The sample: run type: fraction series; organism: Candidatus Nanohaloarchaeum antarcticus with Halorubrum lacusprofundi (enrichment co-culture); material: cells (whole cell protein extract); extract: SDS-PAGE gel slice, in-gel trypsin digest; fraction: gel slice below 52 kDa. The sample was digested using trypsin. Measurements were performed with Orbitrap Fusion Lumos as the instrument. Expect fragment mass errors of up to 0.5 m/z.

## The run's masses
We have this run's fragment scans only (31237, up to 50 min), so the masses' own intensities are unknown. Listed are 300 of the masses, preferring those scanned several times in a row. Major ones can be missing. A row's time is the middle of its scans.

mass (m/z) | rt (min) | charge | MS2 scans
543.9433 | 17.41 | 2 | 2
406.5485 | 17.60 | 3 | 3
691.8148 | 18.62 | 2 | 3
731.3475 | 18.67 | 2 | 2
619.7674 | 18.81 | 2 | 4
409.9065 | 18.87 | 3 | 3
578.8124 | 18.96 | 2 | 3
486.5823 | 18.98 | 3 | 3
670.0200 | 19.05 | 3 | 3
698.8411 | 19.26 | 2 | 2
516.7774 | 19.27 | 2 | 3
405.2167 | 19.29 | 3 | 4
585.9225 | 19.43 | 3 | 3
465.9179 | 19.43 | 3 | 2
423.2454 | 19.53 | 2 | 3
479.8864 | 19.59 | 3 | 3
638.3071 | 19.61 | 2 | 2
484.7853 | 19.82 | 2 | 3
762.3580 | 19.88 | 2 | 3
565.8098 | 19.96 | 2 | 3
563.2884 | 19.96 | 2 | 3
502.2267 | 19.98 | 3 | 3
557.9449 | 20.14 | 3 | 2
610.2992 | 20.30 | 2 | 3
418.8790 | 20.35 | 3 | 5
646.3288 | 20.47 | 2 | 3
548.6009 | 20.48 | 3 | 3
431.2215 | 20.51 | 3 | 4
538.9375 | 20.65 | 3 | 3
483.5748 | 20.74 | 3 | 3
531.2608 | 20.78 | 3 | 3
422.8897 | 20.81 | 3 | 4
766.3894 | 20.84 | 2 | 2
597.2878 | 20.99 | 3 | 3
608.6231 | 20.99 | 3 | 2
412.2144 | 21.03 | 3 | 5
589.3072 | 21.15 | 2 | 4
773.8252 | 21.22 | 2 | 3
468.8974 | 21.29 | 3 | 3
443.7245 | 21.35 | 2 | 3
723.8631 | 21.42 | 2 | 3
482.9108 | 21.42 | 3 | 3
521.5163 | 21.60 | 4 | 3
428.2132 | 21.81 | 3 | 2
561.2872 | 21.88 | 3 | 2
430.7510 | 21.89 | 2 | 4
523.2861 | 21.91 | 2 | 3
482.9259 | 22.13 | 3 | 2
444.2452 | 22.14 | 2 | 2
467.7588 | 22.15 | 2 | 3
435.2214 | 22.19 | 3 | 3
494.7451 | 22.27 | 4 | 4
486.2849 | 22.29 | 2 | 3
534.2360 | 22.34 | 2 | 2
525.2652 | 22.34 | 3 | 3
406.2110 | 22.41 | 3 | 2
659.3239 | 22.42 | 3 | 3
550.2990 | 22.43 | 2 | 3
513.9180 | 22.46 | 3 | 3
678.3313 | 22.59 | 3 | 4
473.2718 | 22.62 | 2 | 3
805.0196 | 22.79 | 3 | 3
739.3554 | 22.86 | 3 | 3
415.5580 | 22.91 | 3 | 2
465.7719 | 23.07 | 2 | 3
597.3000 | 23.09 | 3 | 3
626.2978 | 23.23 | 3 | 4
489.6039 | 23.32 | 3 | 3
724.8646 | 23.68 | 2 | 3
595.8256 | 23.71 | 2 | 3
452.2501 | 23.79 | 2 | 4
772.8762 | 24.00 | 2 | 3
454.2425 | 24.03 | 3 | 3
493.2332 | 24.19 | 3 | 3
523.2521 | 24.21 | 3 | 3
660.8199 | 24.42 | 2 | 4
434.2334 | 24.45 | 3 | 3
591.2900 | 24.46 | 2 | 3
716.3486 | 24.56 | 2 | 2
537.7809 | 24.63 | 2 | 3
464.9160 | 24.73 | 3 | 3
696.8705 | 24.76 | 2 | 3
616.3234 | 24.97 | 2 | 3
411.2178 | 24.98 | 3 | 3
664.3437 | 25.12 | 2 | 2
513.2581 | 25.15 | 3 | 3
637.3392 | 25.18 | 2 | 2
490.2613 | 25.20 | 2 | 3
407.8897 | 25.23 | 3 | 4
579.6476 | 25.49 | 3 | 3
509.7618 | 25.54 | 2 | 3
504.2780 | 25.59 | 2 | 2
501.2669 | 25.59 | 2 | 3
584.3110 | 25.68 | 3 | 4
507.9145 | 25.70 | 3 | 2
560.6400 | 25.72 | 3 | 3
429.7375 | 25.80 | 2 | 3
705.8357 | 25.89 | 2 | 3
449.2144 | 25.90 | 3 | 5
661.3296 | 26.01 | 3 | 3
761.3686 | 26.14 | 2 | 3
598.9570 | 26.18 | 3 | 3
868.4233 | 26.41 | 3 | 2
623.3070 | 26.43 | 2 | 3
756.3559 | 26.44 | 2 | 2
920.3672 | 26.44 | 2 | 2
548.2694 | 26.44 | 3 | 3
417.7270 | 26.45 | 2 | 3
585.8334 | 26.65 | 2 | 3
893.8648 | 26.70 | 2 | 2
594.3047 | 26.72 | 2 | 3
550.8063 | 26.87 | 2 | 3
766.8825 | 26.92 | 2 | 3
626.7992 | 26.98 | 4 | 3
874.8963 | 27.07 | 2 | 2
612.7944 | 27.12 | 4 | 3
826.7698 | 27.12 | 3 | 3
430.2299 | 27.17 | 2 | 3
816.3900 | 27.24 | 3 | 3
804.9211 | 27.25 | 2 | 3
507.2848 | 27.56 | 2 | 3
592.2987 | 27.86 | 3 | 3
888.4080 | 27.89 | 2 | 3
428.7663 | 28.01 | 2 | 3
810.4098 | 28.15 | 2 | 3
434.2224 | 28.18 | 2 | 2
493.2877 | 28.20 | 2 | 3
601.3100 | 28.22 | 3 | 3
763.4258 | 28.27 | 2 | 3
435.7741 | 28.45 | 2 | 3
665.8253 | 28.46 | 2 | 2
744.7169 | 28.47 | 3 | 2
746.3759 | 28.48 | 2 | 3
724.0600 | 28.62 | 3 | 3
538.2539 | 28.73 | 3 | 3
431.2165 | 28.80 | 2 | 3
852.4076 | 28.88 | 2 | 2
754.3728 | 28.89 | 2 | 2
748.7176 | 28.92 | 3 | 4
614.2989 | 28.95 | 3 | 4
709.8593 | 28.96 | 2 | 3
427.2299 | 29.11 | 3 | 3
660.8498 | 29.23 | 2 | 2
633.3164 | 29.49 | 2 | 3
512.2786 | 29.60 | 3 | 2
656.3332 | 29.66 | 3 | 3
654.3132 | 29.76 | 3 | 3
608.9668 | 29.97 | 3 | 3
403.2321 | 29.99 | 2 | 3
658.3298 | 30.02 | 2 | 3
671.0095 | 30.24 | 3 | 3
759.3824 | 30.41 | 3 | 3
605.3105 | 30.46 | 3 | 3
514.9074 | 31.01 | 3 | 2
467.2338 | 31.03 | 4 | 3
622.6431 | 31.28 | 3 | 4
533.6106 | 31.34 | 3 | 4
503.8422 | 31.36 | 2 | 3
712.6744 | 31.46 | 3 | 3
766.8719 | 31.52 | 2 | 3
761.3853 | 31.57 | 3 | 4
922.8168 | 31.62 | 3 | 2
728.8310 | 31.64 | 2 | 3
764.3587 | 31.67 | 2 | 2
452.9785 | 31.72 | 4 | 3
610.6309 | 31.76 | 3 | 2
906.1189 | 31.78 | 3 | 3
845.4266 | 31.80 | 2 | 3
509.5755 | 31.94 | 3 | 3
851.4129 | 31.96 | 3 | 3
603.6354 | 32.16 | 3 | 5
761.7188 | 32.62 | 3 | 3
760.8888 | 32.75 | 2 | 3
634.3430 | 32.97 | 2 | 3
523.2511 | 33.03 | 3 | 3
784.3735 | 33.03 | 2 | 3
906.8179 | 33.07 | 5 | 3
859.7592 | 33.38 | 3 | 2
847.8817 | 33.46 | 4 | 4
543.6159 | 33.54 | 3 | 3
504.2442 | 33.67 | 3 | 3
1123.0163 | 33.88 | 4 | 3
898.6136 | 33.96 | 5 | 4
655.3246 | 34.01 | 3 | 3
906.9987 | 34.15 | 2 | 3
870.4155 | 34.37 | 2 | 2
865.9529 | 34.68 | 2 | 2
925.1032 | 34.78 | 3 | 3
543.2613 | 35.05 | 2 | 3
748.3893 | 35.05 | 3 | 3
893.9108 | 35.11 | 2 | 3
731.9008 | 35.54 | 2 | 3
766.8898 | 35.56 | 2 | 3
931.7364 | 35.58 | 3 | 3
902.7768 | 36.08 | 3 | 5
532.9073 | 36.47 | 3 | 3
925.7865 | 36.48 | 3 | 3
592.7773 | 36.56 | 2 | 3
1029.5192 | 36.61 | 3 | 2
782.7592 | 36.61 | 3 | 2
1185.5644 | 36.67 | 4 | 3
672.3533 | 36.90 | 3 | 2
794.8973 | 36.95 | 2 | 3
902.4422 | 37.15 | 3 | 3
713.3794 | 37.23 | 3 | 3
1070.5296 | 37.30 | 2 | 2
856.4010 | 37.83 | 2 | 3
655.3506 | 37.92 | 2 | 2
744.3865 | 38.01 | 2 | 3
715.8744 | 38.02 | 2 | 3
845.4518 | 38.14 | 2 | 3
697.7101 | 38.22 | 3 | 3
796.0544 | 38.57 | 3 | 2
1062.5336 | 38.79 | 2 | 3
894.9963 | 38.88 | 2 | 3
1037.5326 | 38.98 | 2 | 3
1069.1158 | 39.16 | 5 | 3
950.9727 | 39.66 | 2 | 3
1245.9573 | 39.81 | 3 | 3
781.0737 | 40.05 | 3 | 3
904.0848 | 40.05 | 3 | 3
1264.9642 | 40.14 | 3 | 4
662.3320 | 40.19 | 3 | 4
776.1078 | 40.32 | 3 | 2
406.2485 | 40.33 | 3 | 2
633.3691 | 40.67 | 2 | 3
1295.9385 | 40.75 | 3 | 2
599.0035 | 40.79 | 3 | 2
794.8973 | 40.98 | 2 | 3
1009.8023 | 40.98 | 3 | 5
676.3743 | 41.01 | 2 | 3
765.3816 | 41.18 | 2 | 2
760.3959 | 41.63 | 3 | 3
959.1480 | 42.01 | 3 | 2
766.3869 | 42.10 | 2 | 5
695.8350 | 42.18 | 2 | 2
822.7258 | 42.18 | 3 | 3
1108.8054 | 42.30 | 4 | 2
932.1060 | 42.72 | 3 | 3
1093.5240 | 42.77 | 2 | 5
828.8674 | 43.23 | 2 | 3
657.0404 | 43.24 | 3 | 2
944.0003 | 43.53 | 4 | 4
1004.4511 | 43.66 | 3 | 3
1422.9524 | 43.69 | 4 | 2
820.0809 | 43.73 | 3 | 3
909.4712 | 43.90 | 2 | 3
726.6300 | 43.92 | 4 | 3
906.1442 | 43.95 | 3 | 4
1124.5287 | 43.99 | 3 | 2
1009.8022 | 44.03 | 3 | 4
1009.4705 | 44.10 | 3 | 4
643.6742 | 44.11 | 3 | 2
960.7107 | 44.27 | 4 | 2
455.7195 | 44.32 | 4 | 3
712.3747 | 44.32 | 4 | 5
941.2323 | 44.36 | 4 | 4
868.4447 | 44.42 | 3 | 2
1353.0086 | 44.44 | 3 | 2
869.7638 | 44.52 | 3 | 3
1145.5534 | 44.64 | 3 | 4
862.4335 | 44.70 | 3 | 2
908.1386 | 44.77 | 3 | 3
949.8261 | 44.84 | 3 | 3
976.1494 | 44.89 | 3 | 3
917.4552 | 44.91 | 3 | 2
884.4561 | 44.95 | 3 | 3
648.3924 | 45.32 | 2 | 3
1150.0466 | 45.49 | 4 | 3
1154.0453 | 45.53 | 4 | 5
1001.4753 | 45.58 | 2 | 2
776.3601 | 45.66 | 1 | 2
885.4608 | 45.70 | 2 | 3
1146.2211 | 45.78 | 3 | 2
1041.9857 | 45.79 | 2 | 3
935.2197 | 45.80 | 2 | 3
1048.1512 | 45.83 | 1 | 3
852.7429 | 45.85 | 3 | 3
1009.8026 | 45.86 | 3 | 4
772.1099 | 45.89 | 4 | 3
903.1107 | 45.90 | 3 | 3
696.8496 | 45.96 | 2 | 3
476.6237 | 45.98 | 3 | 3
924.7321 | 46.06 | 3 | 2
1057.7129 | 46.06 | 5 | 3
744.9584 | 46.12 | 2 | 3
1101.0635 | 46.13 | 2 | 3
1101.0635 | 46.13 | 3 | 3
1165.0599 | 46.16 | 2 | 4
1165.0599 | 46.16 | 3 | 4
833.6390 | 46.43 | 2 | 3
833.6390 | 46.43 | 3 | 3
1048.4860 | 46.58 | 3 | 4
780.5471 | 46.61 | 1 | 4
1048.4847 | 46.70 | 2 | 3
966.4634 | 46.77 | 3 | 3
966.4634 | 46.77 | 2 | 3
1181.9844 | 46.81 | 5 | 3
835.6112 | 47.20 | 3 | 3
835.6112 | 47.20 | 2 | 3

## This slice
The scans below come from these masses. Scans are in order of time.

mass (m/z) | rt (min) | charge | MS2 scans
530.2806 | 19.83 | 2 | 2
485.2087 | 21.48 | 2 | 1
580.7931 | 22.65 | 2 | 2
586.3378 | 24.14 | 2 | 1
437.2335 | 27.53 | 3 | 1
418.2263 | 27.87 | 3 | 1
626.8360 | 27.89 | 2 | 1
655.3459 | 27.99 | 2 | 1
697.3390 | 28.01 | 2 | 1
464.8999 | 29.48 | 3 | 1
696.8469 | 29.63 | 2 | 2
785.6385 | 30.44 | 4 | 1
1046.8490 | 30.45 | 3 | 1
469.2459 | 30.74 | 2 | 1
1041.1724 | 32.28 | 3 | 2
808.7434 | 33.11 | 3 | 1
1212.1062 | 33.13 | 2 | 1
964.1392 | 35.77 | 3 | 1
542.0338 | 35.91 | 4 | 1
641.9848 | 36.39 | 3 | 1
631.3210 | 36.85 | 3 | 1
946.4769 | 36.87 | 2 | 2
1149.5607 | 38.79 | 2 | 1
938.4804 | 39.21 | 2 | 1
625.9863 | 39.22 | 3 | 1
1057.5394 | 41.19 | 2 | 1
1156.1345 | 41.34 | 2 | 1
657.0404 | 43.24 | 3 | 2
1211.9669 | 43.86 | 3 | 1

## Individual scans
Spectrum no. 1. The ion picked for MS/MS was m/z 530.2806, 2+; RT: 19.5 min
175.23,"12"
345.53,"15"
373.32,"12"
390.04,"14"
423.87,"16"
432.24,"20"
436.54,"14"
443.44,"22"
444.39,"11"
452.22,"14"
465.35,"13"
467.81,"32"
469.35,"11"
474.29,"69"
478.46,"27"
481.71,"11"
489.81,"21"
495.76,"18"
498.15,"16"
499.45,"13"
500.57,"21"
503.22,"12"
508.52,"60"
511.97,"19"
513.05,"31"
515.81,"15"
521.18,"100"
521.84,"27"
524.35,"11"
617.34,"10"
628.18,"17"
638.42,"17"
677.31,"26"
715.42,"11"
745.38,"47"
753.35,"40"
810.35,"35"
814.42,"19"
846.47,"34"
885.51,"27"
Candidates, best first:
* GRTPSESVAR | very high
Labelled peaks: 175.23 -> y1, 373.32 -> y7²⁺, 423.87 -> y8²⁺, 432.24 -> y4, 521.18 -> p-H2O²⁺, 628.18 -> b6, 715.42 -> b7, 745.38 -> y7, 814.42 -> b8, 846.47 -> y8, 885.51 -> b9

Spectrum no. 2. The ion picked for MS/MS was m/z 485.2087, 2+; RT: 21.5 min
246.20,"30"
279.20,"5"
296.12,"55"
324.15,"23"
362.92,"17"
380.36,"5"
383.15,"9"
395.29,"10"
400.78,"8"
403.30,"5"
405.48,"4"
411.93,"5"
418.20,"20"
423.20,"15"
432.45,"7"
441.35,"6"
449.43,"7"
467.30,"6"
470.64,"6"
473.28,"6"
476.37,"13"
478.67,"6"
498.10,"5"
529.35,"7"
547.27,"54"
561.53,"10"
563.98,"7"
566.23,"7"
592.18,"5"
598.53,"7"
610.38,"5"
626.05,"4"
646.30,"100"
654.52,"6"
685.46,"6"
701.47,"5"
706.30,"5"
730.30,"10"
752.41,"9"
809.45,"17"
Candidates, best first:
* C[+57.0215]YVEGDAR | high
Labelled peaks: 246.20 -> y2, 296.12 -> a2, 324.15 -> b2, 395.29 -> a3, 418.20 -> y4, 423.20 -> b3, 476.37 -> p-H2O²⁺, 529.35 -> y5-H2O, 547.27 -> y5, 646.30 -> y6, 706.30 -> b6-H2O, 809.45 -> y7

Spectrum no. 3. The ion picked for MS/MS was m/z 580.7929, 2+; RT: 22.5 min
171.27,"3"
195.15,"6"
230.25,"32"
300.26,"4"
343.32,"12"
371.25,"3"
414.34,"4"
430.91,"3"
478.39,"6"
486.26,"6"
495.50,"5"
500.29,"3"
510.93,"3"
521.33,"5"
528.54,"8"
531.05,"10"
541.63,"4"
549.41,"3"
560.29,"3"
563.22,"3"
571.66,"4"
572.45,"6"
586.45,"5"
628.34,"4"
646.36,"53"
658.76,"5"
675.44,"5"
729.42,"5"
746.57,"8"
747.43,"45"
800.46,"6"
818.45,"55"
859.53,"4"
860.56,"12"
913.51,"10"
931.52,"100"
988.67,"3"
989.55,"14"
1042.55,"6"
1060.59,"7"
Candidates, best first:
* TQLATPASDEK | very high
Labelled peaks: 230.25 -> b2, 343.32 -> b3, 414.34 -> b4, 478.39 -> y4, 549.41 -> y5, 628.34 -> y6-H2O, 646.36 -> y6, 729.42 -> y7-H2O, 747.43 -> y7, 800.46 -> y8-H2O, 818.45 -> y8, 913.51 -> y9-H2O, 931.52 -> y9, 1042.55 -> y10-NH3

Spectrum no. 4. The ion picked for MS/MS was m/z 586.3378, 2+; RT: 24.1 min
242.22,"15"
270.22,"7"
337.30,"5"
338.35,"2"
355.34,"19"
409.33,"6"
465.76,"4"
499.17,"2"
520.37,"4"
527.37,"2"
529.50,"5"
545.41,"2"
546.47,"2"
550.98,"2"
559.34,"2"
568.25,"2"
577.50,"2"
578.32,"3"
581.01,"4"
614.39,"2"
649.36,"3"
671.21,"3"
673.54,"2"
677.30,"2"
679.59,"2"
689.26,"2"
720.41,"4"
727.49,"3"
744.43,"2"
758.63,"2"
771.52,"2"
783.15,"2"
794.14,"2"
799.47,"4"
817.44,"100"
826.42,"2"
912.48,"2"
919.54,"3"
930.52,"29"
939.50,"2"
Candidates, best first:
* LKIPAETQSGK | very high
Labelled peaks: 242.22 -> b2, 337.30 -> b3-H2O, 355.34 -> b3, 409.33 -> y8²⁺, 465.76 -> y9²⁺, 520.37 -> y5, 649.36 -> y6, 720.41 -> y7, 799.47 -> y8-H2O, 817.44 -> y8, 930.52 -> y9

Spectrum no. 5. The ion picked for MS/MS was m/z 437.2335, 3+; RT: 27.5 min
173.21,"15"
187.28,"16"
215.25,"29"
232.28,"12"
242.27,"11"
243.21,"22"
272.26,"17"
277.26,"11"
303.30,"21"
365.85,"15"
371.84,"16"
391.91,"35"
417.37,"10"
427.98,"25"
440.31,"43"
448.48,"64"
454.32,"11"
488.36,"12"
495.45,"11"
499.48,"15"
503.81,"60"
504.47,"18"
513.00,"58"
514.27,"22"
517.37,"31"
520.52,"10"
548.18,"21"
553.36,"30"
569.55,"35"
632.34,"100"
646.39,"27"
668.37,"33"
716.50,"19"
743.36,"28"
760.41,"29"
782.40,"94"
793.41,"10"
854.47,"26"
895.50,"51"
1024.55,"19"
Candidates, best first: none found

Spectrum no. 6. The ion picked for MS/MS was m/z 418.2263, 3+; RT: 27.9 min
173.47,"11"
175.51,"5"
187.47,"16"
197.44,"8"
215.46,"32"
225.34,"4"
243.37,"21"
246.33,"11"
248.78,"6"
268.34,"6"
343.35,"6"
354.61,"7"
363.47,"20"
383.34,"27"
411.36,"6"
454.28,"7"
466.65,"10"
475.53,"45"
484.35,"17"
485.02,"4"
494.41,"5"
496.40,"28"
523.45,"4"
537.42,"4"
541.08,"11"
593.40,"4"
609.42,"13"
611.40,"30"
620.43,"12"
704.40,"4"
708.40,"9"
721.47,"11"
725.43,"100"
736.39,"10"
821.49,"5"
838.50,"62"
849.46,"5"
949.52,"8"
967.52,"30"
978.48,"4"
Candidates, best first:
* ATLEINDLHAR | very high
Labelled peaks: 246.33 -> y2, 248.78 -> y4²⁺, 268.34 -> b3-H2O, 363.47 -> y6²⁺, 383.34 -> y3, 475.53 -> y8-H2O²⁺, 484.35 -> y8²⁺, 496.40 -> y4, 541.08 -> y9²⁺, 593.40 -> y5-H2O, 611.40 -> y5, 708.40 -> y6-NH3, 725.43 -> y6, 821.49 -> y7-NH3, 838.50 -> y7, 949.52 -> y8-H2O, 967.52 -> y8

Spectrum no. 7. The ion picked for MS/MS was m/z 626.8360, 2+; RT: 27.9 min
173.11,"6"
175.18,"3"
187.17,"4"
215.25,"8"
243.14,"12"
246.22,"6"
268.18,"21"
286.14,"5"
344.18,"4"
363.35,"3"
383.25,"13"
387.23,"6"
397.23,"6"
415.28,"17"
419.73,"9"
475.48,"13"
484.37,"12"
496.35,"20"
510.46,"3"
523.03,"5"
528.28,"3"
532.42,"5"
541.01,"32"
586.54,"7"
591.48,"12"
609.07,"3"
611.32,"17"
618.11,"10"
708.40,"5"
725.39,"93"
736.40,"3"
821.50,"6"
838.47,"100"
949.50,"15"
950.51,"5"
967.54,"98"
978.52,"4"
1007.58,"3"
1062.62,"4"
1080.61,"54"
The same neutral mass as scan 6, at another charge and at about the same time. Recurring here: scan 6's y4, y5, y6, y6²⁺, y7, y8, y8²⁺ and y9²⁺.
Candidates, best first:
* ATLEINDLHAR | very high
Labelled peaks: 173.11 -> b2, 175.18 -> y1, 246.22 -> y2, 268.18 -> b3-H2O, 286.14 -> b3, 363.35 -> y6²⁺, 383.25 -> y3, 387.23 -> a4, 397.23 -> b4-H2O, 415.28 -> b4, 419.73 -> y7²⁺, 475.48 -> y8-H2O²⁺, 484.37 -> y8²⁺, 496.35 -> y4, 510.46 -> b5-H2O, 528.28 -> b5, 541.01 -> y9²⁺, 591.48 -> y10²⁺, 611.32 -> y5, 618.11 -> p-H2O²⁺, 708.40 -> y6-NH3, 725.39 -> y6, 821.50 -> y7-NH3, 838.47 -> y7, 949.50 -> y8-H2O, 967.54 -> y8, 1007.58 -> b9, 1062.62 -> y9-H2O, 1080.61 -> y9

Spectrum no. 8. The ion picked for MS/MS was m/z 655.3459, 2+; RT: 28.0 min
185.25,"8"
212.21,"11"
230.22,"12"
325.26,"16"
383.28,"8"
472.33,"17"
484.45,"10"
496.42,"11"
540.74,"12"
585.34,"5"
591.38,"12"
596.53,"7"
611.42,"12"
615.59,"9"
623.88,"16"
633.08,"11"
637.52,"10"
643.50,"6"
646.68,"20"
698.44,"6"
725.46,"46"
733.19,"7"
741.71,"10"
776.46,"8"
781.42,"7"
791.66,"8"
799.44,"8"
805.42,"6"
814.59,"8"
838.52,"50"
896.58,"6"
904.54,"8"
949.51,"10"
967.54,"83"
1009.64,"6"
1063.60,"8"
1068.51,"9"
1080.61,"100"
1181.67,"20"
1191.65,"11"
Relative to scan 7, this peptide measures about 57.02 Da heavier. Shared peaks include that scan's y5, y6, y7, y8, y8²⁺, y9, y9²⁺ and y10²⁺. Moved by the same mass: that scan's b2 to 230.22, b4 to 472.33, b5 to 585.34.
Candidates, best first:
* [+57.0215]-ATLEINDLHAR | moderate
Labelled peaks: 212.21 -> b2-H2O, 230.22 -> b2, 325.26 -> b3-H2O, 383.28 -> y3, 472.33 -> b4, 484.45 -> y8²⁺, 496.42 -> y4, 540.74 -> y9²⁺, 585.34 -> b5, 591.38 -> y10²⁺, 611.42 -> y5, 646.68 -> p-H2O²⁺, 725.46 -> y6, 814.59 -> b7, 838.52 -> y7, 949.51 -> y8-H2O, 967.54 -> y8, 1063.60 -> y9-NH3, 1080.61 -> y9, 1181.67 -> y10

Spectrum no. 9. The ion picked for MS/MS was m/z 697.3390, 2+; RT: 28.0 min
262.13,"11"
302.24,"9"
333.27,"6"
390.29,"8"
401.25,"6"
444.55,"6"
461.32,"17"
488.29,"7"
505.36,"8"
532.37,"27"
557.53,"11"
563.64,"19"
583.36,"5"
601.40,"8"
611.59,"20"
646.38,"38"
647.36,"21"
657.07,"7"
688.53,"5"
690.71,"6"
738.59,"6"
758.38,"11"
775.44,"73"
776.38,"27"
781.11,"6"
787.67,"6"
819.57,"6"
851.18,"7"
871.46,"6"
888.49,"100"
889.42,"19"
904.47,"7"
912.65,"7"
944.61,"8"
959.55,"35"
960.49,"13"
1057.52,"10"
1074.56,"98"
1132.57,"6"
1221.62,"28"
Candidates, best first:
* ATFNALEN[+0.9840]AAQSR | low
* ATFN[+0.9840]ALENAAQSR | very low
The peaks do not settle the modification site.
Labelled peaks (first sequence): 262.13 -> y2, 302.24 -> b3-H2O, 390.29 -> y3, 461.32 -> y4, 488.29 -> b5-NH3, 505.36 -> b5, 532.37 -> y5, 601.40 -> b6-NH3, 611.59 -> y11²⁺, 647.36 -> y6, 688.53 -> p-H2O²⁺, 758.38 -> y7-H2O, 776.38 -> y7, 871.46 -> y8-H2O, 960.49 -> y9, 1057.52 -> y10-NH3, 1074.56 -> y10, 1132.57 -> b11, 1221.62 -> y11

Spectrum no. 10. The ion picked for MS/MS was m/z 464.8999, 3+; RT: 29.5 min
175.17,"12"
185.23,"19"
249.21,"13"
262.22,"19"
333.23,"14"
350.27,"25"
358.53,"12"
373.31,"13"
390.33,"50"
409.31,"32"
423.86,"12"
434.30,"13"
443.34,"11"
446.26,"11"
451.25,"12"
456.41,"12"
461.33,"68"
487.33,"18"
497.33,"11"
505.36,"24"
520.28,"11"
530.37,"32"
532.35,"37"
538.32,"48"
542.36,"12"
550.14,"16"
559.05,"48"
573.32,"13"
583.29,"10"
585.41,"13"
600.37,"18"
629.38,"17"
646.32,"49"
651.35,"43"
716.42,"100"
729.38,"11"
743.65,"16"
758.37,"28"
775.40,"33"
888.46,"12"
Candidates, best first:
* ATFNALENAAQSR | very high
Labelled peaks: 175.17 -> y1, 262.22 -> y2, 390.33 -> y3, 434.30 -> b4, 443.34 -> y4-H2O, 461.33 -> y4, 487.33 -> b5-H2O, 505.36 -> b5, 532.35 -> y5, 600.37 -> b6-H2O, 629.38 -> y6-NH3, 646.32 -> y6, 729.38 -> b7-H2O, 758.37 -> y7-NH3, 775.40 -> y7, 888.46 -> y8

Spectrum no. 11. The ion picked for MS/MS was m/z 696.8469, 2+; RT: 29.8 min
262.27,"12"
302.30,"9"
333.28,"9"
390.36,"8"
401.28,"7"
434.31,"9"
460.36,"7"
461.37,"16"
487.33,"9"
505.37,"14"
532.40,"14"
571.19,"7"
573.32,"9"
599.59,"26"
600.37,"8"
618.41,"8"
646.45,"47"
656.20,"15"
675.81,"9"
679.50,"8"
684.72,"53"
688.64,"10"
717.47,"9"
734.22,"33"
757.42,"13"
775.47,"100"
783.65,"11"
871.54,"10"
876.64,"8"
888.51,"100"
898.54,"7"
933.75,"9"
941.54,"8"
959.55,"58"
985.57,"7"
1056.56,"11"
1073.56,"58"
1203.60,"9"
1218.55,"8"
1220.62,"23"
The same neutral mass as scan 10, in a different charge state and at about the same time. Shared peaks include scan 10's b5, y2, y3, y4, y5, y6, y7 and y8.
Candidates, best first:
* ATFNALENAAQSR | very high
Labelled peaks: 262.27 -> y2, 302.30 -> b3-H2O, 390.36 -> y3, 434.31 -> b4, 461.37 -> y4, 487.33 -> b5-H2O, 505.37 -> b5, 532.40 -> y5, 618.41 -> b6, 646.45 -> y6, 757.42 -> y7-H2O, 775.47 -> y7, 871.54 -> y8-NH3, 888.51 -> y8, 941.54 -> y9-H2O, 959.55 -> y9, 985.57 -> b10-H2O, 1056.56 -> y10-NH3, 1073.56 -> y10, 1203.60 -> y11-NH3, 1218.55 -> b12, 1220.62 -> y11

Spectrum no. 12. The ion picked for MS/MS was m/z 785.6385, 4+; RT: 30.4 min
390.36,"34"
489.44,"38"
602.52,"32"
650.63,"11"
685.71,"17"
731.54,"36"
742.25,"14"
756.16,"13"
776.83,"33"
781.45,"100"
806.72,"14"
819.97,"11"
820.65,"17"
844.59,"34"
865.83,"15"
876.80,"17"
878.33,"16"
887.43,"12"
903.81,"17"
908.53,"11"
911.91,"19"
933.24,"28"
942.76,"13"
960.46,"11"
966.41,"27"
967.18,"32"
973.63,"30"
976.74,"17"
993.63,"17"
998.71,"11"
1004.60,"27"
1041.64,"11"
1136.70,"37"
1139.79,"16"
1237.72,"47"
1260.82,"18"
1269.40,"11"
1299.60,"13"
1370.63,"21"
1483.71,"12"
Candidates, best first:
* QNTSNTQRQEEAIESGKTYELEIVGTGR as its M+1 isotope | very high
Labelled peaks: 390.36 -> y4, 489.44 -> y5, 602.52 -> y6, 731.54 -> y7, 806.72 -> b14-H2O²⁺, 819.97 -> y15²⁺, 844.59 -> y8, 865.83 -> y23³⁺, 876.80 -> y16²⁺, 887.43 -> b16²⁺, 903.81 -> y24³⁺ or y17-NH3²⁺, 942.76 -> b17-H2O²⁺, 966.41 -> y26³⁺, 973.63 -> y9, 976.74 -> y18²⁺, 1004.60 -> y27³⁺, 1136.70 -> y10, 1237.72 -> y11, 1269.40 -> b22²⁺, 1299.60 -> b11-NH3, 1370.63 -> b12-NH3, 1483.71 -> b13-NH3

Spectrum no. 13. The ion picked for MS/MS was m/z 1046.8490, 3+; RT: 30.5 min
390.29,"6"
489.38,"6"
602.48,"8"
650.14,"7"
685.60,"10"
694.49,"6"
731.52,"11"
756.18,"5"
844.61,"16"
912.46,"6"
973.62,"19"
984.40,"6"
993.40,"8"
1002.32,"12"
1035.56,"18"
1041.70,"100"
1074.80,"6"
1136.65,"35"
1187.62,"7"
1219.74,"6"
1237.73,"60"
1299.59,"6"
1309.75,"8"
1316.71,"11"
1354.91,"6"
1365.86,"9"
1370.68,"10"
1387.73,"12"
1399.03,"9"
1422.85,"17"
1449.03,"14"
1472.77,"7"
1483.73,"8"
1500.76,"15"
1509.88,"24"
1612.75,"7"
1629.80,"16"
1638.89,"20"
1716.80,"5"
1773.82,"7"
Candidates, best first:
* QNTSNTQRQEEAIESGKTYELEIVGTGR | very high
Labelled peaks: 390.29 -> y4, 489.38 -> y5, 602.48 -> y6, 685.60 -> b12-H2O²⁺, 731.52 -> y7, 844.61 -> y8, 912.46 -> b8-H2O, 973.62 -> y9, 993.40 -> b18-H2O²⁺ or b18-NH3²⁺, 1002.32 -> b18²⁺, 1074.80 -> b19-H2O²⁺, 1136.65 -> y10, 1187.62 -> b10, 1219.74 -> y11-H2O, 1237.73 -> y11, 1299.59 -> b11-NH3, 1316.71 -> b11, 1354.91 -> y24²⁺, 1365.86 -> y12, 1370.68 -> b12-NH3, 1387.73 -> b12, 1422.85 -> y13, 1449.03 -> y26²⁺, 1472.77 -> a13, 1483.73 -> b13-NH3, 1500.76 -> b13, 1509.88 -> y14, 1612.75 -> b14-NH3, 1629.80 -> b14, 1638.89 -> y15, 1716.80 -> b15, 1773.82 -> b16

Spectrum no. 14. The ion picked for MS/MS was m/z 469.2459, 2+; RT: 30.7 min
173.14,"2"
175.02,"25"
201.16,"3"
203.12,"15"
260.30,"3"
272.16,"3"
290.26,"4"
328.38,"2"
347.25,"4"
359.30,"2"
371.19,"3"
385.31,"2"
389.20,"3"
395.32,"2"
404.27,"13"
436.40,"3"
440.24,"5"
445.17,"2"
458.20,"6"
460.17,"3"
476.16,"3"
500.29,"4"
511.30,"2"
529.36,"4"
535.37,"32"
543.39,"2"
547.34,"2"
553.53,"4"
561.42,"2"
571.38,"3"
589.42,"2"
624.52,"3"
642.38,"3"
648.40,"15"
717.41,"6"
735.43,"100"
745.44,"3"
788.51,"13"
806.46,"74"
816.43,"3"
Candidates, best first:
* MASLMGSIK | very high
Labelled peaks: 175.02 -> a2, 203.12 -> b2, 260.30 -> y2, 272.16 -> b3-H2O, 290.26 -> b3, 347.25 -> y3, 385.31 -> b4-H2O, 404.27 -> y4, 535.37 -> y5, 648.40 -> y6, 717.41 -> y7-H2O, 735.43 -> y7, 788.51 -> y8-H2O, 806.46 -> y8

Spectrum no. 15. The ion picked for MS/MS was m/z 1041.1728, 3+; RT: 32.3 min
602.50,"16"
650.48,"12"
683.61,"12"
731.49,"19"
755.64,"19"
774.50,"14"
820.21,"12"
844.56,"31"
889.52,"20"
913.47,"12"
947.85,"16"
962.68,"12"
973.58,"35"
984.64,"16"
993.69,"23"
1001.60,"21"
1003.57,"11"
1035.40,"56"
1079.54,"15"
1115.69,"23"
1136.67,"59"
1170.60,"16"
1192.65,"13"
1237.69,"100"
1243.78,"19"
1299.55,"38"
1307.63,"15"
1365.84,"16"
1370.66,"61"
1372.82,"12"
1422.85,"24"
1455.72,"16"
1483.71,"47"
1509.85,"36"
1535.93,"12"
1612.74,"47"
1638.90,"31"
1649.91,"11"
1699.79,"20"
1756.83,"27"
Relative to scan 13, this peptide measures about 17.03 Da lighter. Shared peaks include that scan's y8, y9, y10, y11, y12, y13, y14 and y15. Moved by the same mass: that scan's b10 to 1170.60, b11 to 1299.55, b12 to 1370.66, b13 to 1483.71, b14 to 1612.74.
Candidates, best first:
* [-17.0265]-QNTSNTQRQEEAIESGKTYELEIVGTGR | very high
Labelled peaks: 602.50 -> y6, 650.48 -> b11²⁺, 683.61 -> y12²⁺, 731.49 -> y7, 755.64 -> y14²⁺, 820.21 -> y15²⁺, 844.56 -> y8, 913.47 -> b8, 973.58 -> y9, 984.64 -> b18-H2O²⁺, 993.69 -> b18²⁺, 1035.40 -> p-H2O³⁺, 1136.67 -> y10, 1170.60 -> b10, 1237.69 -> y11, 1299.55 -> b11, 1365.84 -> y12, 1370.66 -> b12, 1422.85 -> y13, 1455.72 -> a13, 1483.71 -> b13, 1509.85 -> y14, 1612.74 -> b14, 1638.90 -> y15, 1699.79 -> b15, 1756.83 -> b16

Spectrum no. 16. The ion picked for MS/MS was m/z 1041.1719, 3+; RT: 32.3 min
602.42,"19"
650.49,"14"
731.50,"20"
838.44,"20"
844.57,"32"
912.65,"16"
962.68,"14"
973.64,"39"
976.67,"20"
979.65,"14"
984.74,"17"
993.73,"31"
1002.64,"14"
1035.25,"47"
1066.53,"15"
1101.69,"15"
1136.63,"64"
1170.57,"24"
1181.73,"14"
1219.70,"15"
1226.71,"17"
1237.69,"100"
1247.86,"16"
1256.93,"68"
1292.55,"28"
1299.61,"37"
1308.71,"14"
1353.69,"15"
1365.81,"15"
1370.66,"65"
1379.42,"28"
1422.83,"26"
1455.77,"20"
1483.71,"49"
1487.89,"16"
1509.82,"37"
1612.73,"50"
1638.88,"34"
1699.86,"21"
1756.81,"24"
The same precursor as scan 15 and at about the same time. The peaks in common include that scan's y8, y9, y10, y11, y12, y13, y14 and y15.
Candidates, best first:
* [-17.0265]-QNTSNTQRQEEAIESGKTYELEIVGTGR | high
Labelled peaks: 602.42 -> y6, 650.49 -> b11²⁺, 731.50 -> y7, 844.57 -> y8, 973.64 -> y9, 976.67 -> y18²⁺, 984.74 -> b18-H2O²⁺, 993.73 -> b18²⁺, 1035.25 -> p-H2O³⁺, 1136.63 -> y10, 1170.57 -> b10, 1219.70 -> y11-H2O, 1237.69 -> y11, 1299.61 -> b11, 1353.69 -> b12-NH3, 1365.81 -> y12, 1370.66 -> b12, 1422.83 -> y13, 1455.77 -> a13, 1483.71 -> b13, 1509.82 -> y14, 1612.73 -> b14, 1638.88 -> y15, 1699.86 -> b15, 1756.81 -> b16

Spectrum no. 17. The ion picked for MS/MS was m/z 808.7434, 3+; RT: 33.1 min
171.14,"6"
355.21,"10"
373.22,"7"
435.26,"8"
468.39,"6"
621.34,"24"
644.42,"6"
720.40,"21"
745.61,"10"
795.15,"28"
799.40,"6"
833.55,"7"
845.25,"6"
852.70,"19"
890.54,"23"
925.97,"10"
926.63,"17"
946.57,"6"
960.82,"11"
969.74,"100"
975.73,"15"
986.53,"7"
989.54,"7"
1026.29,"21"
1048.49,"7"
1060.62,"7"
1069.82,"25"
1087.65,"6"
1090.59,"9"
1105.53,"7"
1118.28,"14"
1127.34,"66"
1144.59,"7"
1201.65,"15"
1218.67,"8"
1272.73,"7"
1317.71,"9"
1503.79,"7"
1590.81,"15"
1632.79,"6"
Candidates, best first:
* AVDSISFDVGRGETVGIVGESGSGK as its M+1 isotope | very high
Labelled peaks: 171.14 -> b2, 355.21 -> b4-H2O, 373.22 -> b4, 435.26 -> y5, 621.34 -> y7, 720.40 -> y8 or b7, 745.61 -> y16²⁺, 795.15 -> y17²⁺, 833.55 -> y9, 852.70 -> y18²⁺ or b17²⁺, 890.54 -> y10, 925.97 -> y19²⁺, 969.74 -> y20²⁺, 989.54 -> y11, 1026.29 -> y21²⁺, 1060.62 -> y22-H2O²⁺, 1069.82 -> y22²⁺, 1090.59 -> y12, 1118.28 -> y23-H2O²⁺, 1127.34 -> y23²⁺, 1201.65 -> y13-H2O, 1590.81 -> b16

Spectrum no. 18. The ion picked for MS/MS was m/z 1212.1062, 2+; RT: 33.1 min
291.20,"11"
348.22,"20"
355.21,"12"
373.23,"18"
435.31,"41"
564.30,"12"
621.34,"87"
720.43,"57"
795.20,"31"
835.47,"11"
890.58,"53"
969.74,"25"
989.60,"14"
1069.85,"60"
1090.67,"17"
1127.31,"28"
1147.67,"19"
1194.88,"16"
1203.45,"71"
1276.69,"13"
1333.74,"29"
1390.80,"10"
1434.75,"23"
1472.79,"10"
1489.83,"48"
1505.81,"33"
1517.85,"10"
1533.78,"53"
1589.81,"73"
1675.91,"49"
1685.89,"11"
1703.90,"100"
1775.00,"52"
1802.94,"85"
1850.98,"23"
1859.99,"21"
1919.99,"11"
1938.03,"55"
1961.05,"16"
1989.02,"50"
Candidates, best first:
* AVDSISFDVGRGETVGIVGESGSGK | very high
Labelled peaks: 291.20 -> y3, 348.22 -> y4, 355.21 -> b4-H2O, 373.23 -> b4, 435.31 -> y5, 564.30 -> y6, 621.34 -> y7, 720.43 -> y8 or b7, 795.20 -> y17²⁺, 835.47 -> b8, 890.58 -> y10, 969.74 -> y20²⁺, 989.60 -> y11, 1069.85 -> y22²⁺, 1090.67 -> y12, 1127.31 -> y23²⁺, 1147.67 -> b11, 1203.45 -> p-H2O²⁺, 1276.69 -> y14, 1333.74 -> b13, 1434.75 -> b14, 1472.79 -> y16-NH3, 1489.83 -> y16, 1533.78 -> b15, 1685.89 -> b17-H2O or y18-H2O, 1703.90 -> y18, 1802.94 -> b18, 1850.98 -> y19, 1859.99 -> b19, 1919.99 -> y20-H2O, 1938.03 -> y20, 1961.05 -> a20, 1989.02 -> b20

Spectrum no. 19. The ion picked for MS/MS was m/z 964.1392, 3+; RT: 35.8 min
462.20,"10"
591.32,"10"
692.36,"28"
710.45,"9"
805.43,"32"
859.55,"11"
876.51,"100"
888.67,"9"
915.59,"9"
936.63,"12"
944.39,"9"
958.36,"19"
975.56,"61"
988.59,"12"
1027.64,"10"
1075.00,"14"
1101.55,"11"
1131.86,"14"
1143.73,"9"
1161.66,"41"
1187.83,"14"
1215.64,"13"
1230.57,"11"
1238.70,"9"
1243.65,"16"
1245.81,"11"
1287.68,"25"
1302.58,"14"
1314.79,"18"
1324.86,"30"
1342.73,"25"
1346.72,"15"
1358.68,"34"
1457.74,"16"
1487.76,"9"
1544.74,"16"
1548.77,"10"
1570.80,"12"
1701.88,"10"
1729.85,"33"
Candidates, best first: no confident match

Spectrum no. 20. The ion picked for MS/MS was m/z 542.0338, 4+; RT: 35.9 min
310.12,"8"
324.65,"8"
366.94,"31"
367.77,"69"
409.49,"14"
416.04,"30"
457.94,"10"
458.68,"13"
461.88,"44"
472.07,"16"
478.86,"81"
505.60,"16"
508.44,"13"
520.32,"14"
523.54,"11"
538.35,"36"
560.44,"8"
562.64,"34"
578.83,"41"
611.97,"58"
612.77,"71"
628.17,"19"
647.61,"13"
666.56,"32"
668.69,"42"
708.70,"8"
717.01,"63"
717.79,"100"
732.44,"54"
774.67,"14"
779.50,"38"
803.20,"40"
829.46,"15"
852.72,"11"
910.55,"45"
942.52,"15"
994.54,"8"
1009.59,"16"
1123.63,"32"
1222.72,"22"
Candidates, best first:
* SHVHVGDPIVN[+0.9840]VMLKEFSR | moderate
Labelled peaks: 366.94 -> b7²⁺, 472.07 -> b9²⁺, 478.86 -> y12³⁺, 505.60 -> y8²⁺, 520.32 -> y4-H2O, 538.35 -> y4, 560.44 -> b5, 562.64 -> y9²⁺, 578.83 -> b11²⁺, 612.77 -> y10²⁺, 628.17 -> b12²⁺, 666.56 -> y5, 668.69 -> y11²⁺, 708.70 -> y12-H2O²⁺, 717.79 -> y12²⁺, 732.44 -> b7, 779.50 -> y6, 829.46 -> b8, 910.55 -> y7, 942.52 -> b9, 1009.59 -> y8

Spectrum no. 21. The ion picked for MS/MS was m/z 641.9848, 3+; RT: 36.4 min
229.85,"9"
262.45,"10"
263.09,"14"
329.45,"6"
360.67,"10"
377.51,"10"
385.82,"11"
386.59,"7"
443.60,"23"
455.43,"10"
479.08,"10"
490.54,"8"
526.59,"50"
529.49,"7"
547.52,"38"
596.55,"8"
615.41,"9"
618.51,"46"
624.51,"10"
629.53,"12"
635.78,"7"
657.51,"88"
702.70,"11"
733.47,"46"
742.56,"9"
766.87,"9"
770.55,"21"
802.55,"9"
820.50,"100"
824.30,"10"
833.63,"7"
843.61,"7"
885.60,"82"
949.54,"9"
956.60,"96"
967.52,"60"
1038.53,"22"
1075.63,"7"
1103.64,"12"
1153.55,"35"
Candidates, best first:
* RGVAAAMLDAFSDAGIDSR as its M+1 isotope | very high
Labelled peaks: 262.45 -> y2, 329.45 -> b7²⁺, 385.82 -> b8²⁺, 443.60 -> b9²⁺, 455.43 -> b5, 479.08 -> b10²⁺, 490.54 -> y4, 526.59 -> b6, 529.49 -> y5-H2O, 547.52 -> y5, 618.51 -> y6, 629.53 -> a7, 635.78 -> p-H2O³⁺, 657.51 -> b7, 733.47 -> y7, 742.56 -> a8, 770.55 -> b8 or y15²⁺, 802.55 -> y8-H2O, 820.50 -> y8, 885.60 -> b9, 949.54 -> y9-H2O, 956.60 -> b10, 967.52 -> y9, 1038.53 -> y10, 1103.64 -> b11, 1153.55 -> y11

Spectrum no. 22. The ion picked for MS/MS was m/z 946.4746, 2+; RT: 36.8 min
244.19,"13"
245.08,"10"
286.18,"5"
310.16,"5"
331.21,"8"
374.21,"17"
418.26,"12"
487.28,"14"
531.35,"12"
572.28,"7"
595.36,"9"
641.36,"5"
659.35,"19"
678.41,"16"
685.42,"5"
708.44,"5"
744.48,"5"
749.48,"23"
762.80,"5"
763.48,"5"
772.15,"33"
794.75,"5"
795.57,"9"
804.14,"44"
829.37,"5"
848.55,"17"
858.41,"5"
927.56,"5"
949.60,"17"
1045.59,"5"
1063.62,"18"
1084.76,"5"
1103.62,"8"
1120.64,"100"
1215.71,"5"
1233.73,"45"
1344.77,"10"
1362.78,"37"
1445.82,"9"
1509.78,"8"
Candidates, best first:
* IGDPM[+15.9949]ELGNTVAFLSSPK | very high
Labelled peaks: 244.19 -> y2, 286.18 -> b3, 331.21 -> y3, 418.26 -> y4, 531.35 -> y5, 641.36 -> b6-H2O, 659.35 -> b6, 678.41 -> y6, 744.48 -> a7, 749.48 -> y7, 804.14 -> y15²⁺, 829.37 -> b8, 848.55 -> y8, 949.60 -> y9, 1045.59 -> y10-H2O, 1063.62 -> y10, 1103.62 -> y11-NH3, 1120.64 -> y11, 1215.71 -> y12-H2O, 1233.73 -> y12, 1344.77 -> y13-H2O, 1362.78 -> y13, 1509.78 -> y14

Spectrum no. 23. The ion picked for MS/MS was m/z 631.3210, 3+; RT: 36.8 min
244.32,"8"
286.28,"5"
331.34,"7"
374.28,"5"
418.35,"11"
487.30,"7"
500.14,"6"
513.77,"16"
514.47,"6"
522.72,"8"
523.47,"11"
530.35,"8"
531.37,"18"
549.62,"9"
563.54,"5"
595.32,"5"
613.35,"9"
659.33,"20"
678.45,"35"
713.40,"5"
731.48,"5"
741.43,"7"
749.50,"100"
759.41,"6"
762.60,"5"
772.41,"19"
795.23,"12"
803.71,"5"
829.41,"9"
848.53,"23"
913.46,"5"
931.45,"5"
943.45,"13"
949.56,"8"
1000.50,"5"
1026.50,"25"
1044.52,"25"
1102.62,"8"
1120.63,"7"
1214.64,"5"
Same neutral mass as scan 22, in a different charge state and at about the same time. Shared peaks include that scan's y3, y4, y5, y6, y7, y8, y9 and y11.
Candidates, best first:
* IGDPM[+15.9949]ELGNTVAFLSSPK | very high
Labelled peaks: 244.32 -> y2, 286.28 -> b3, 331.34 -> y3, 418.35 -> y4, 513.77 -> b10-H2O²⁺, 522.72 -> b10²⁺, 530.35 -> b5, 531.37 -> y5, 563.54 -> b11-H2O²⁺, 659.33 -> b6, 678.45 -> y6, 731.48 -> y7-H2O, 749.50 -> y7, 772.41 -> b7, 829.41 -> b8, 848.53 -> y8, 943.45 -> b9, 949.56 -> y9, 1026.50 -> b10-H2O, 1044.52 -> b10, 1102.62 -> y11-H2O, 1120.63 -> y11, 1214.64 -> b12

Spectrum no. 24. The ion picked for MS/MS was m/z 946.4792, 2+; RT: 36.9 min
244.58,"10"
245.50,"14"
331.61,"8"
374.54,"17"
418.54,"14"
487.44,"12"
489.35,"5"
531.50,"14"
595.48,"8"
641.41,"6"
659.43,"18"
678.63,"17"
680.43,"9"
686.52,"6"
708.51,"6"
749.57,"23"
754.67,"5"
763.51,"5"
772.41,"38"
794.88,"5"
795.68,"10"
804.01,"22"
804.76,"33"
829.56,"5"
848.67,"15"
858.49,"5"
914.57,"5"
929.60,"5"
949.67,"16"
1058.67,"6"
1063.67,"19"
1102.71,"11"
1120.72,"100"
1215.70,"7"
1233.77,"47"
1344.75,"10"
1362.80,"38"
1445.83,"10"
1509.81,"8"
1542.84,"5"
Same neutral mass as scan 23, at another charge and at about the same time. Shared peaks include scan 23's y2, y4, y5, y6, y7, y8, y9 and y11.
Candidates, best first:
* IGDPM[+15.9949]ELGNTVAFLSSPK | very high
Labelled peaks: 244.58 -> y2, 418.54 -> y4, 531.50 -> y5, 641.41 -> b6-H2O, 659.43 -> b6, 678.63 -> y6, 749.57 -> y7, 754.67 -> b7-H2O, 772.41 -> b7, 804.01 -> y15²⁺, 829.56 -> b8, 848.67 -> y8, 949.67 -> y9, 1063.67 -> y10, 1102.71 -> y11-H2O, 1120.72 -> y11, 1215.70 -> y12-H2O, 1233.77 -> y12, 1344.75 -> b13-NH3, 1362.80 -> y13, 1509.81 -> y14

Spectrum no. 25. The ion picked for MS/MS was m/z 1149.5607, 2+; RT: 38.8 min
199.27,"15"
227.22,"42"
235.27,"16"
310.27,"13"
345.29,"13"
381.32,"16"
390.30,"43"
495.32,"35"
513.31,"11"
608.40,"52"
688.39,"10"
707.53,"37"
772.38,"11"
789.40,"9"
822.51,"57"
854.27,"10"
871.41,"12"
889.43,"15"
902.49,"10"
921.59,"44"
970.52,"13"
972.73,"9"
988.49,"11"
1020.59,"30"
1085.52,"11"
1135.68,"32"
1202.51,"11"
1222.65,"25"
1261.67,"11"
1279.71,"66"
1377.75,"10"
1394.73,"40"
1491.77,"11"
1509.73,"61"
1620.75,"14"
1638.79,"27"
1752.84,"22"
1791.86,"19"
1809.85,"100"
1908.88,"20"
Candidates, best first:
* LLYVGNEDDGSDVVDVLNAYK | very high
Labelled peaks: 199.27 -> a2, 227.22 -> b2, 310.27 -> y2, 381.32 -> y3, 390.30 -> b3, 495.32 -> y4, 608.40 -> y5, 707.53 -> y6, 772.38 -> b7-NH3, 789.40 -> b7, 822.51 -> y7, 921.59 -> y8, 1020.59 -> y9, 1135.68 -> y10, 1222.65 -> y11, 1261.67 -> y12-H2O, 1279.71 -> y12, 1377.75 -> b13 or y13-NH3, 1394.73 -> y13, 1491.77 -> y14-H2O, 1509.73 -> y14, 1620.75 -> y15-H2O, 1638.79 -> y15, 1752.84 -> y16, 1791.86 -> y17-H2O, 1809.85 -> y17, 1908.88 -> y18

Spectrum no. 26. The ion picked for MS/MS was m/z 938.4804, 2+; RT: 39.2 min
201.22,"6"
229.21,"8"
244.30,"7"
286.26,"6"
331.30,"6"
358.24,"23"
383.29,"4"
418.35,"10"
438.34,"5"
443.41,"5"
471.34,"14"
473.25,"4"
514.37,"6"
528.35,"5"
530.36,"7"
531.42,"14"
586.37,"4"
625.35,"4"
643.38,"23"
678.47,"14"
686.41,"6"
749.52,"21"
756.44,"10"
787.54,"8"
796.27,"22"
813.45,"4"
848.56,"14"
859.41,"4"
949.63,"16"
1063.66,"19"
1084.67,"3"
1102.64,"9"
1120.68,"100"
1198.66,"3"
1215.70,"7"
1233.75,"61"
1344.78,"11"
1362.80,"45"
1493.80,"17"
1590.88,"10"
Against scan 22, this peptide measures about 15.99 Da lighter. The peaks in common include that scan's y6, y7, y8, y9, y10, y11, y12 and y13. Shifted by that mass, divided by the ion's charge: that scan's b6 to 643.38, b8 to 813.45, y14 to 1493.80, y15²⁺ to 796.27.
Candidates, best first:
* IGDPMELGNTVAFLSSPK | very high
Labelled peaks: 244.30 -> y2, 286.26 -> b3, 331.30 -> y3, 383.29 -> b4, 418.35 -> y4, 531.42 -> y5, 625.35 -> b6-H2O, 643.38 -> b6, 678.47 -> y6, 749.52 -> y7, 756.44 -> b7, 796.27 -> y15²⁺, 813.45 -> b8, 848.56 -> y8, 949.63 -> y9, 1063.66 -> y10, 1102.64 -> y11-H2O, 1120.68 -> y11, 1198.66 -> b12, 1215.70 -> y12-H2O, 1233.75 -> y12, 1344.78 -> y13-H2O, 1362.80 -> y13, 1493.80 -> y14, 1590.88 -> y15

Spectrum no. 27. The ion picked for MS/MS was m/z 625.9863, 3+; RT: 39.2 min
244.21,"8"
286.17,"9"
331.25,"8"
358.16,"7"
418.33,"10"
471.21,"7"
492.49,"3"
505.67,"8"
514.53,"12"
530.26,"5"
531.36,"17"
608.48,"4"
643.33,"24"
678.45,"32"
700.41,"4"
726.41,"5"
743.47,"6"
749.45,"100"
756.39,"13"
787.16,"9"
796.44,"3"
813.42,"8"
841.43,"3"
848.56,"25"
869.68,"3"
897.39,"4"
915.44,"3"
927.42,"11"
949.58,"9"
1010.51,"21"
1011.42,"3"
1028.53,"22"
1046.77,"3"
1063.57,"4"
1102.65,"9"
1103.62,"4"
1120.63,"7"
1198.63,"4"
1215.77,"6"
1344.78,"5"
Same neutral mass as scan 26, at another charge and at about the same time. Recurring here: that scan's y4, y5, y6, y7, y8, y9, y10 and y11.
Candidates, best first:
* IGDPMELGNTVAFLSSPK | very high
Labelled peaks: 244.21 -> y2, 286.17 -> b3, 331.25 -> y3, 418.33 -> y4, 505.67 -> b10-H2O²⁺, 531.36 -> y5, 608.48 -> y12-H2O²⁺, 643.33 -> b6, 678.45 -> y6, 749.45 -> y7, 756.39 -> b7, 787.16 -> y15-H2O²⁺, 813.42 -> b8, 848.56 -> y8, 927.42 -> b9, 949.58 -> y9, 1010.51 -> b10-H2O, 1011.42 -> b10-H2O isotope, 1028.53 -> b10, 1063.57 -> y10, 1102.65 -> y11-H2O, 1120.63 -> y11, 1198.63 -> b12, 1215.77 -> y12-H2O, 1344.78 -> y13-H2O

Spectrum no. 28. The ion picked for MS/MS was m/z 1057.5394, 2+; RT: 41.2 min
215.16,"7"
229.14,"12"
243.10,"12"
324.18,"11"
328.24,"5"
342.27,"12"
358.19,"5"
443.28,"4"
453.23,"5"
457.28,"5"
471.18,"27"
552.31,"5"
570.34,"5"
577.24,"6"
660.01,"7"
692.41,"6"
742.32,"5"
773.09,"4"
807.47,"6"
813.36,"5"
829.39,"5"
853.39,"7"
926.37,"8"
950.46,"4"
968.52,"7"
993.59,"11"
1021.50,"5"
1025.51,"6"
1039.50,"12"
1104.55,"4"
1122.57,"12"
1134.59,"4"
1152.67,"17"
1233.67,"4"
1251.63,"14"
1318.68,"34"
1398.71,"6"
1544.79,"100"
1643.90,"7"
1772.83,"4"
Candidates, best first:
* EIVEVPEPVEWDDALVFK | very high
Labelled peaks: 215.16 -> a2, 243.10 -> b2, 324.18 -> b3-H2O, 342.27 -> b3, 443.28 -> a4, 453.23 -> b4-H2O, 471.18 -> b4, 552.31 -> b5-H2O, 570.34 -> b5, 660.01 -> y11²⁺, 692.41 -> y6, 773.09 -> y13²⁺, 807.47 -> y7, 813.36 -> y14-H2O²⁺, 993.59 -> y8, 1104.55 -> y9-H2O, 1122.57 -> y9, 1318.68 -> y11, 1544.79 -> y13, 1643.90 -> y14, 1772.83 -> y15

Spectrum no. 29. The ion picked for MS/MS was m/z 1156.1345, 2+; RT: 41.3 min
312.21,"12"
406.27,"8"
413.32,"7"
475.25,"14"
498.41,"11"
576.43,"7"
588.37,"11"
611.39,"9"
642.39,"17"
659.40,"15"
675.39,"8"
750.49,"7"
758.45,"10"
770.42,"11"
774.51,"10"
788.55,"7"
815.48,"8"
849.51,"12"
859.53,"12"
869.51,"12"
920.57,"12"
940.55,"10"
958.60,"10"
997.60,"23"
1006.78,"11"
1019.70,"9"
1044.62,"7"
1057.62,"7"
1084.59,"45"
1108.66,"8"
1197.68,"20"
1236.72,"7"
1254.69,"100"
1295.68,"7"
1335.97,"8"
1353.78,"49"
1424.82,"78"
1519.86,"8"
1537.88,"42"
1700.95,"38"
Candidates, best first:
* VVTPDVYIAVGISGAVQHVAGMK | high
Labelled peaks: 406.27 -> y4, 611.39 -> b6, 642.39 -> y6, 770.42 -> y7, 774.51 -> b7, 859.53 -> a8, 869.51 -> y8 or b8-H2O, 940.55 -> y9 or b9-H2O, 958.60 -> b9, 997.60 -> y10, 1006.78 -> y20²⁺, 1057.62 -> b10, 1084.59 -> y11, 1197.68 -> y12, 1236.72 -> y13-H2O, 1254.69 -> y13, 1353.78 -> y14, 1424.82 -> y15, 1519.86 -> y16-H2O, 1537.88 -> y16, 1700.95 -> y17

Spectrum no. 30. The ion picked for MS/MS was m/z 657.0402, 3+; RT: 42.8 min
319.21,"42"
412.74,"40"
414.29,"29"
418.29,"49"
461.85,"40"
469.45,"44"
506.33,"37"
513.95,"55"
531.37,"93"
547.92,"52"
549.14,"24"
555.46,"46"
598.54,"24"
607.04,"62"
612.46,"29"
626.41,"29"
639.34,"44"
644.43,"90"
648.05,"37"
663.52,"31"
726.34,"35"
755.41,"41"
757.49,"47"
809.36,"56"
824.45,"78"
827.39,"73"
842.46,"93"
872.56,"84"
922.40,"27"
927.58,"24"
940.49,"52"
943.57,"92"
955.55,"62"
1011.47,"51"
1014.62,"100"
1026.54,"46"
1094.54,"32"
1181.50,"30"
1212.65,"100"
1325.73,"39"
Candidates, best first:
* RIN[+0.9840]GIAESIAADLILVGSR | high
Labelled peaks: 319.21 -> y3, 414.29 -> a4, 418.29 -> y4, 513.95 -> b10²⁺, 531.37 -> y5, 555.46 -> b5 or y11-H2O²⁺, 607.04 -> b12²⁺, 626.41 -> b6, 644.43 -> y6, 663.52 -> b13²⁺, 755.41 -> b7, 757.49 -> y7, 824.45 -> b8-H2O, 842.46 -> b8, 872.56 -> y8, 927.58 -> a9, 943.57 -> y9, 955.55 -> b9, 1014.62 -> y10, 1026.54 -> b10, 1212.65 -> b12, 1325.73 -> b13

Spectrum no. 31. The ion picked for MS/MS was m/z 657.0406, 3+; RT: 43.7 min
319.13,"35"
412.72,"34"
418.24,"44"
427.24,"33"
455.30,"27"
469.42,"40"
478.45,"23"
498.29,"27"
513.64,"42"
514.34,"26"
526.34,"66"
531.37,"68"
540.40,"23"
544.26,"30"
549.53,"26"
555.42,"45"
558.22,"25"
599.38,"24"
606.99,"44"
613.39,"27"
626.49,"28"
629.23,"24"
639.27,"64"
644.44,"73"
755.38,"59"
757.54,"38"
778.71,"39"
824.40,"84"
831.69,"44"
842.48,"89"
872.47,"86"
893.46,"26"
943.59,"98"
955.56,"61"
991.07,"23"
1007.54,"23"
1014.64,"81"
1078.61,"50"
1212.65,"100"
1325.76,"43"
Same precursor as scan 30. Shared peaks include scan 30's y3, y4, y5, y6, y7, y8, y9 and y10.
Candidates, best first:
* RIN[+0.9840]GIAESIAADLILVGSR | high
Labelled peaks: 319.13 -> y3, 418.24 -> y4, 469.42 -> b9-H2O²⁺, 478.45 -> b9²⁺, 513.64 -> b10²⁺, 531.37 -> y5, 540.40 -> b11-H2O²⁺, 549.53 -> b11²⁺, 555.42 -> b5, 606.99 -> b12²⁺, 626.49 -> b6, 644.44 -> y6, 755.38 -> b7, 757.54 -> y7, 842.48 -> b8, 872.47 -> y8, 943.59 -> y9, 955.56 -> b9, 1014.64 -> y10, 1212.65 -> b12, 1325.76 -> b13

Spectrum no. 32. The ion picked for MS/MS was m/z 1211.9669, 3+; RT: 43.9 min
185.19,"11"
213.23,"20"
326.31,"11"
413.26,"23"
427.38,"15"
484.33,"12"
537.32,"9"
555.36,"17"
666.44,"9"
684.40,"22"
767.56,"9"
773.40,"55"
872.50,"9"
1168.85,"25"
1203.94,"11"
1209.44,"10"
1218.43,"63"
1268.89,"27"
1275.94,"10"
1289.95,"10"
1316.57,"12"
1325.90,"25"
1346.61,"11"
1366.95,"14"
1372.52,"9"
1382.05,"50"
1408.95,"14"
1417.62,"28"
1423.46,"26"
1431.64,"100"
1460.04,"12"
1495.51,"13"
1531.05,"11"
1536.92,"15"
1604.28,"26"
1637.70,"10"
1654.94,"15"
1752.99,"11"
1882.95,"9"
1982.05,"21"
Candidates, best first:
* LVLTPDAAVNDTDKQDVIADVLDRIAVPTVDAAEA | high
Labelled peaks: 185.19 -> a2, 213.23 -> b2, 326.31 -> b3, 427.38 -> b4, 555.36 -> b11²⁺, 773.40 -> y8, 872.50 -> y9, 1203.94 -> y23-H2O²⁺, 1289.95 -> b24²⁺, 1346.61 -> b25²⁺, 1382.05 -> b26²⁺, 1431.64 -> b27²⁺, 1604.28 -> y31²⁺, 1637.70 -> b31²⁺, 1654.94 -> y16

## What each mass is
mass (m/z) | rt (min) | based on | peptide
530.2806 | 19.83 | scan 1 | GRTPSESVAR
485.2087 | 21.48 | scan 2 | C[+57.0215]YVEGDAR
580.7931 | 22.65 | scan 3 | TQLATPASDEK
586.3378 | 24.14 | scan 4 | LKIPAETQSGK
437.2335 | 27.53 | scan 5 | unassigned
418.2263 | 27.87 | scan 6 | ATLEINDLHAR
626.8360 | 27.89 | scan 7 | ATLEINDLHAR
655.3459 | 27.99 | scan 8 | [+57.0215]-ATLEINDLHAR (uncertain)
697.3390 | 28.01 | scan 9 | ATFNALEN[+0.9840]AAQSR (site uncertain)
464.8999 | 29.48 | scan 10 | ATFNALENAAQSR
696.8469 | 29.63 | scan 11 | ATFNALENAAQSR
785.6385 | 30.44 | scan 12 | QNTSNTQRQEEAIESGKTYELEIVGTGR as its M+1 isotope
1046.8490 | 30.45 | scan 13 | QNTSNTQRQEEAIESGKTYELEIVGTGR
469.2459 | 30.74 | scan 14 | MASLMGSIK
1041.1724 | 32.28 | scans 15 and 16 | [-17.0265]-QNTSNTQRQEEAIESGKTYELEIVGTGR
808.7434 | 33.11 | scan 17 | AVDSISFDVGRGETVGIVGESGSGK as its M+1 isotope
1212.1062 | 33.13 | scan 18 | AVDSISFDVGRGETVGIVGESGSGK
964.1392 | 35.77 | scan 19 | unassigned
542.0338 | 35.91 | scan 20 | SHVHVGDPIVN[+0.9840]VMLKEFSR (uncertain)
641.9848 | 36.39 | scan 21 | RGVAAAMLDAFSDAGIDSR as its M+1 isotope
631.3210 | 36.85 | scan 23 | IGDPM[+15.9949]ELGNTVAFLSSPK
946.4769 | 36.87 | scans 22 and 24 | IGDPM[+15.9949]ELGNTVAFLSSPK
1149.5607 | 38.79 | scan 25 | LLYVGNEDDGSDVVDVLNAYK
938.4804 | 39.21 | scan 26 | IGDPMELGNTVAFLSSPK
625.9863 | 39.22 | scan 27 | IGDPMELGNTVAFLSSPK
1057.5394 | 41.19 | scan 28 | EIVEVPEPVEWDDALVFK
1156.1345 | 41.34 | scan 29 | VVTPDVYIAVGISGAVQHVAGMK
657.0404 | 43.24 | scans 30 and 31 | RIN[+0.9840]GIAESIAADLILVGSR
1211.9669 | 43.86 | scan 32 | LVLTPDAAVNDTDKQDVIADVLDRIAVPTVDAAEA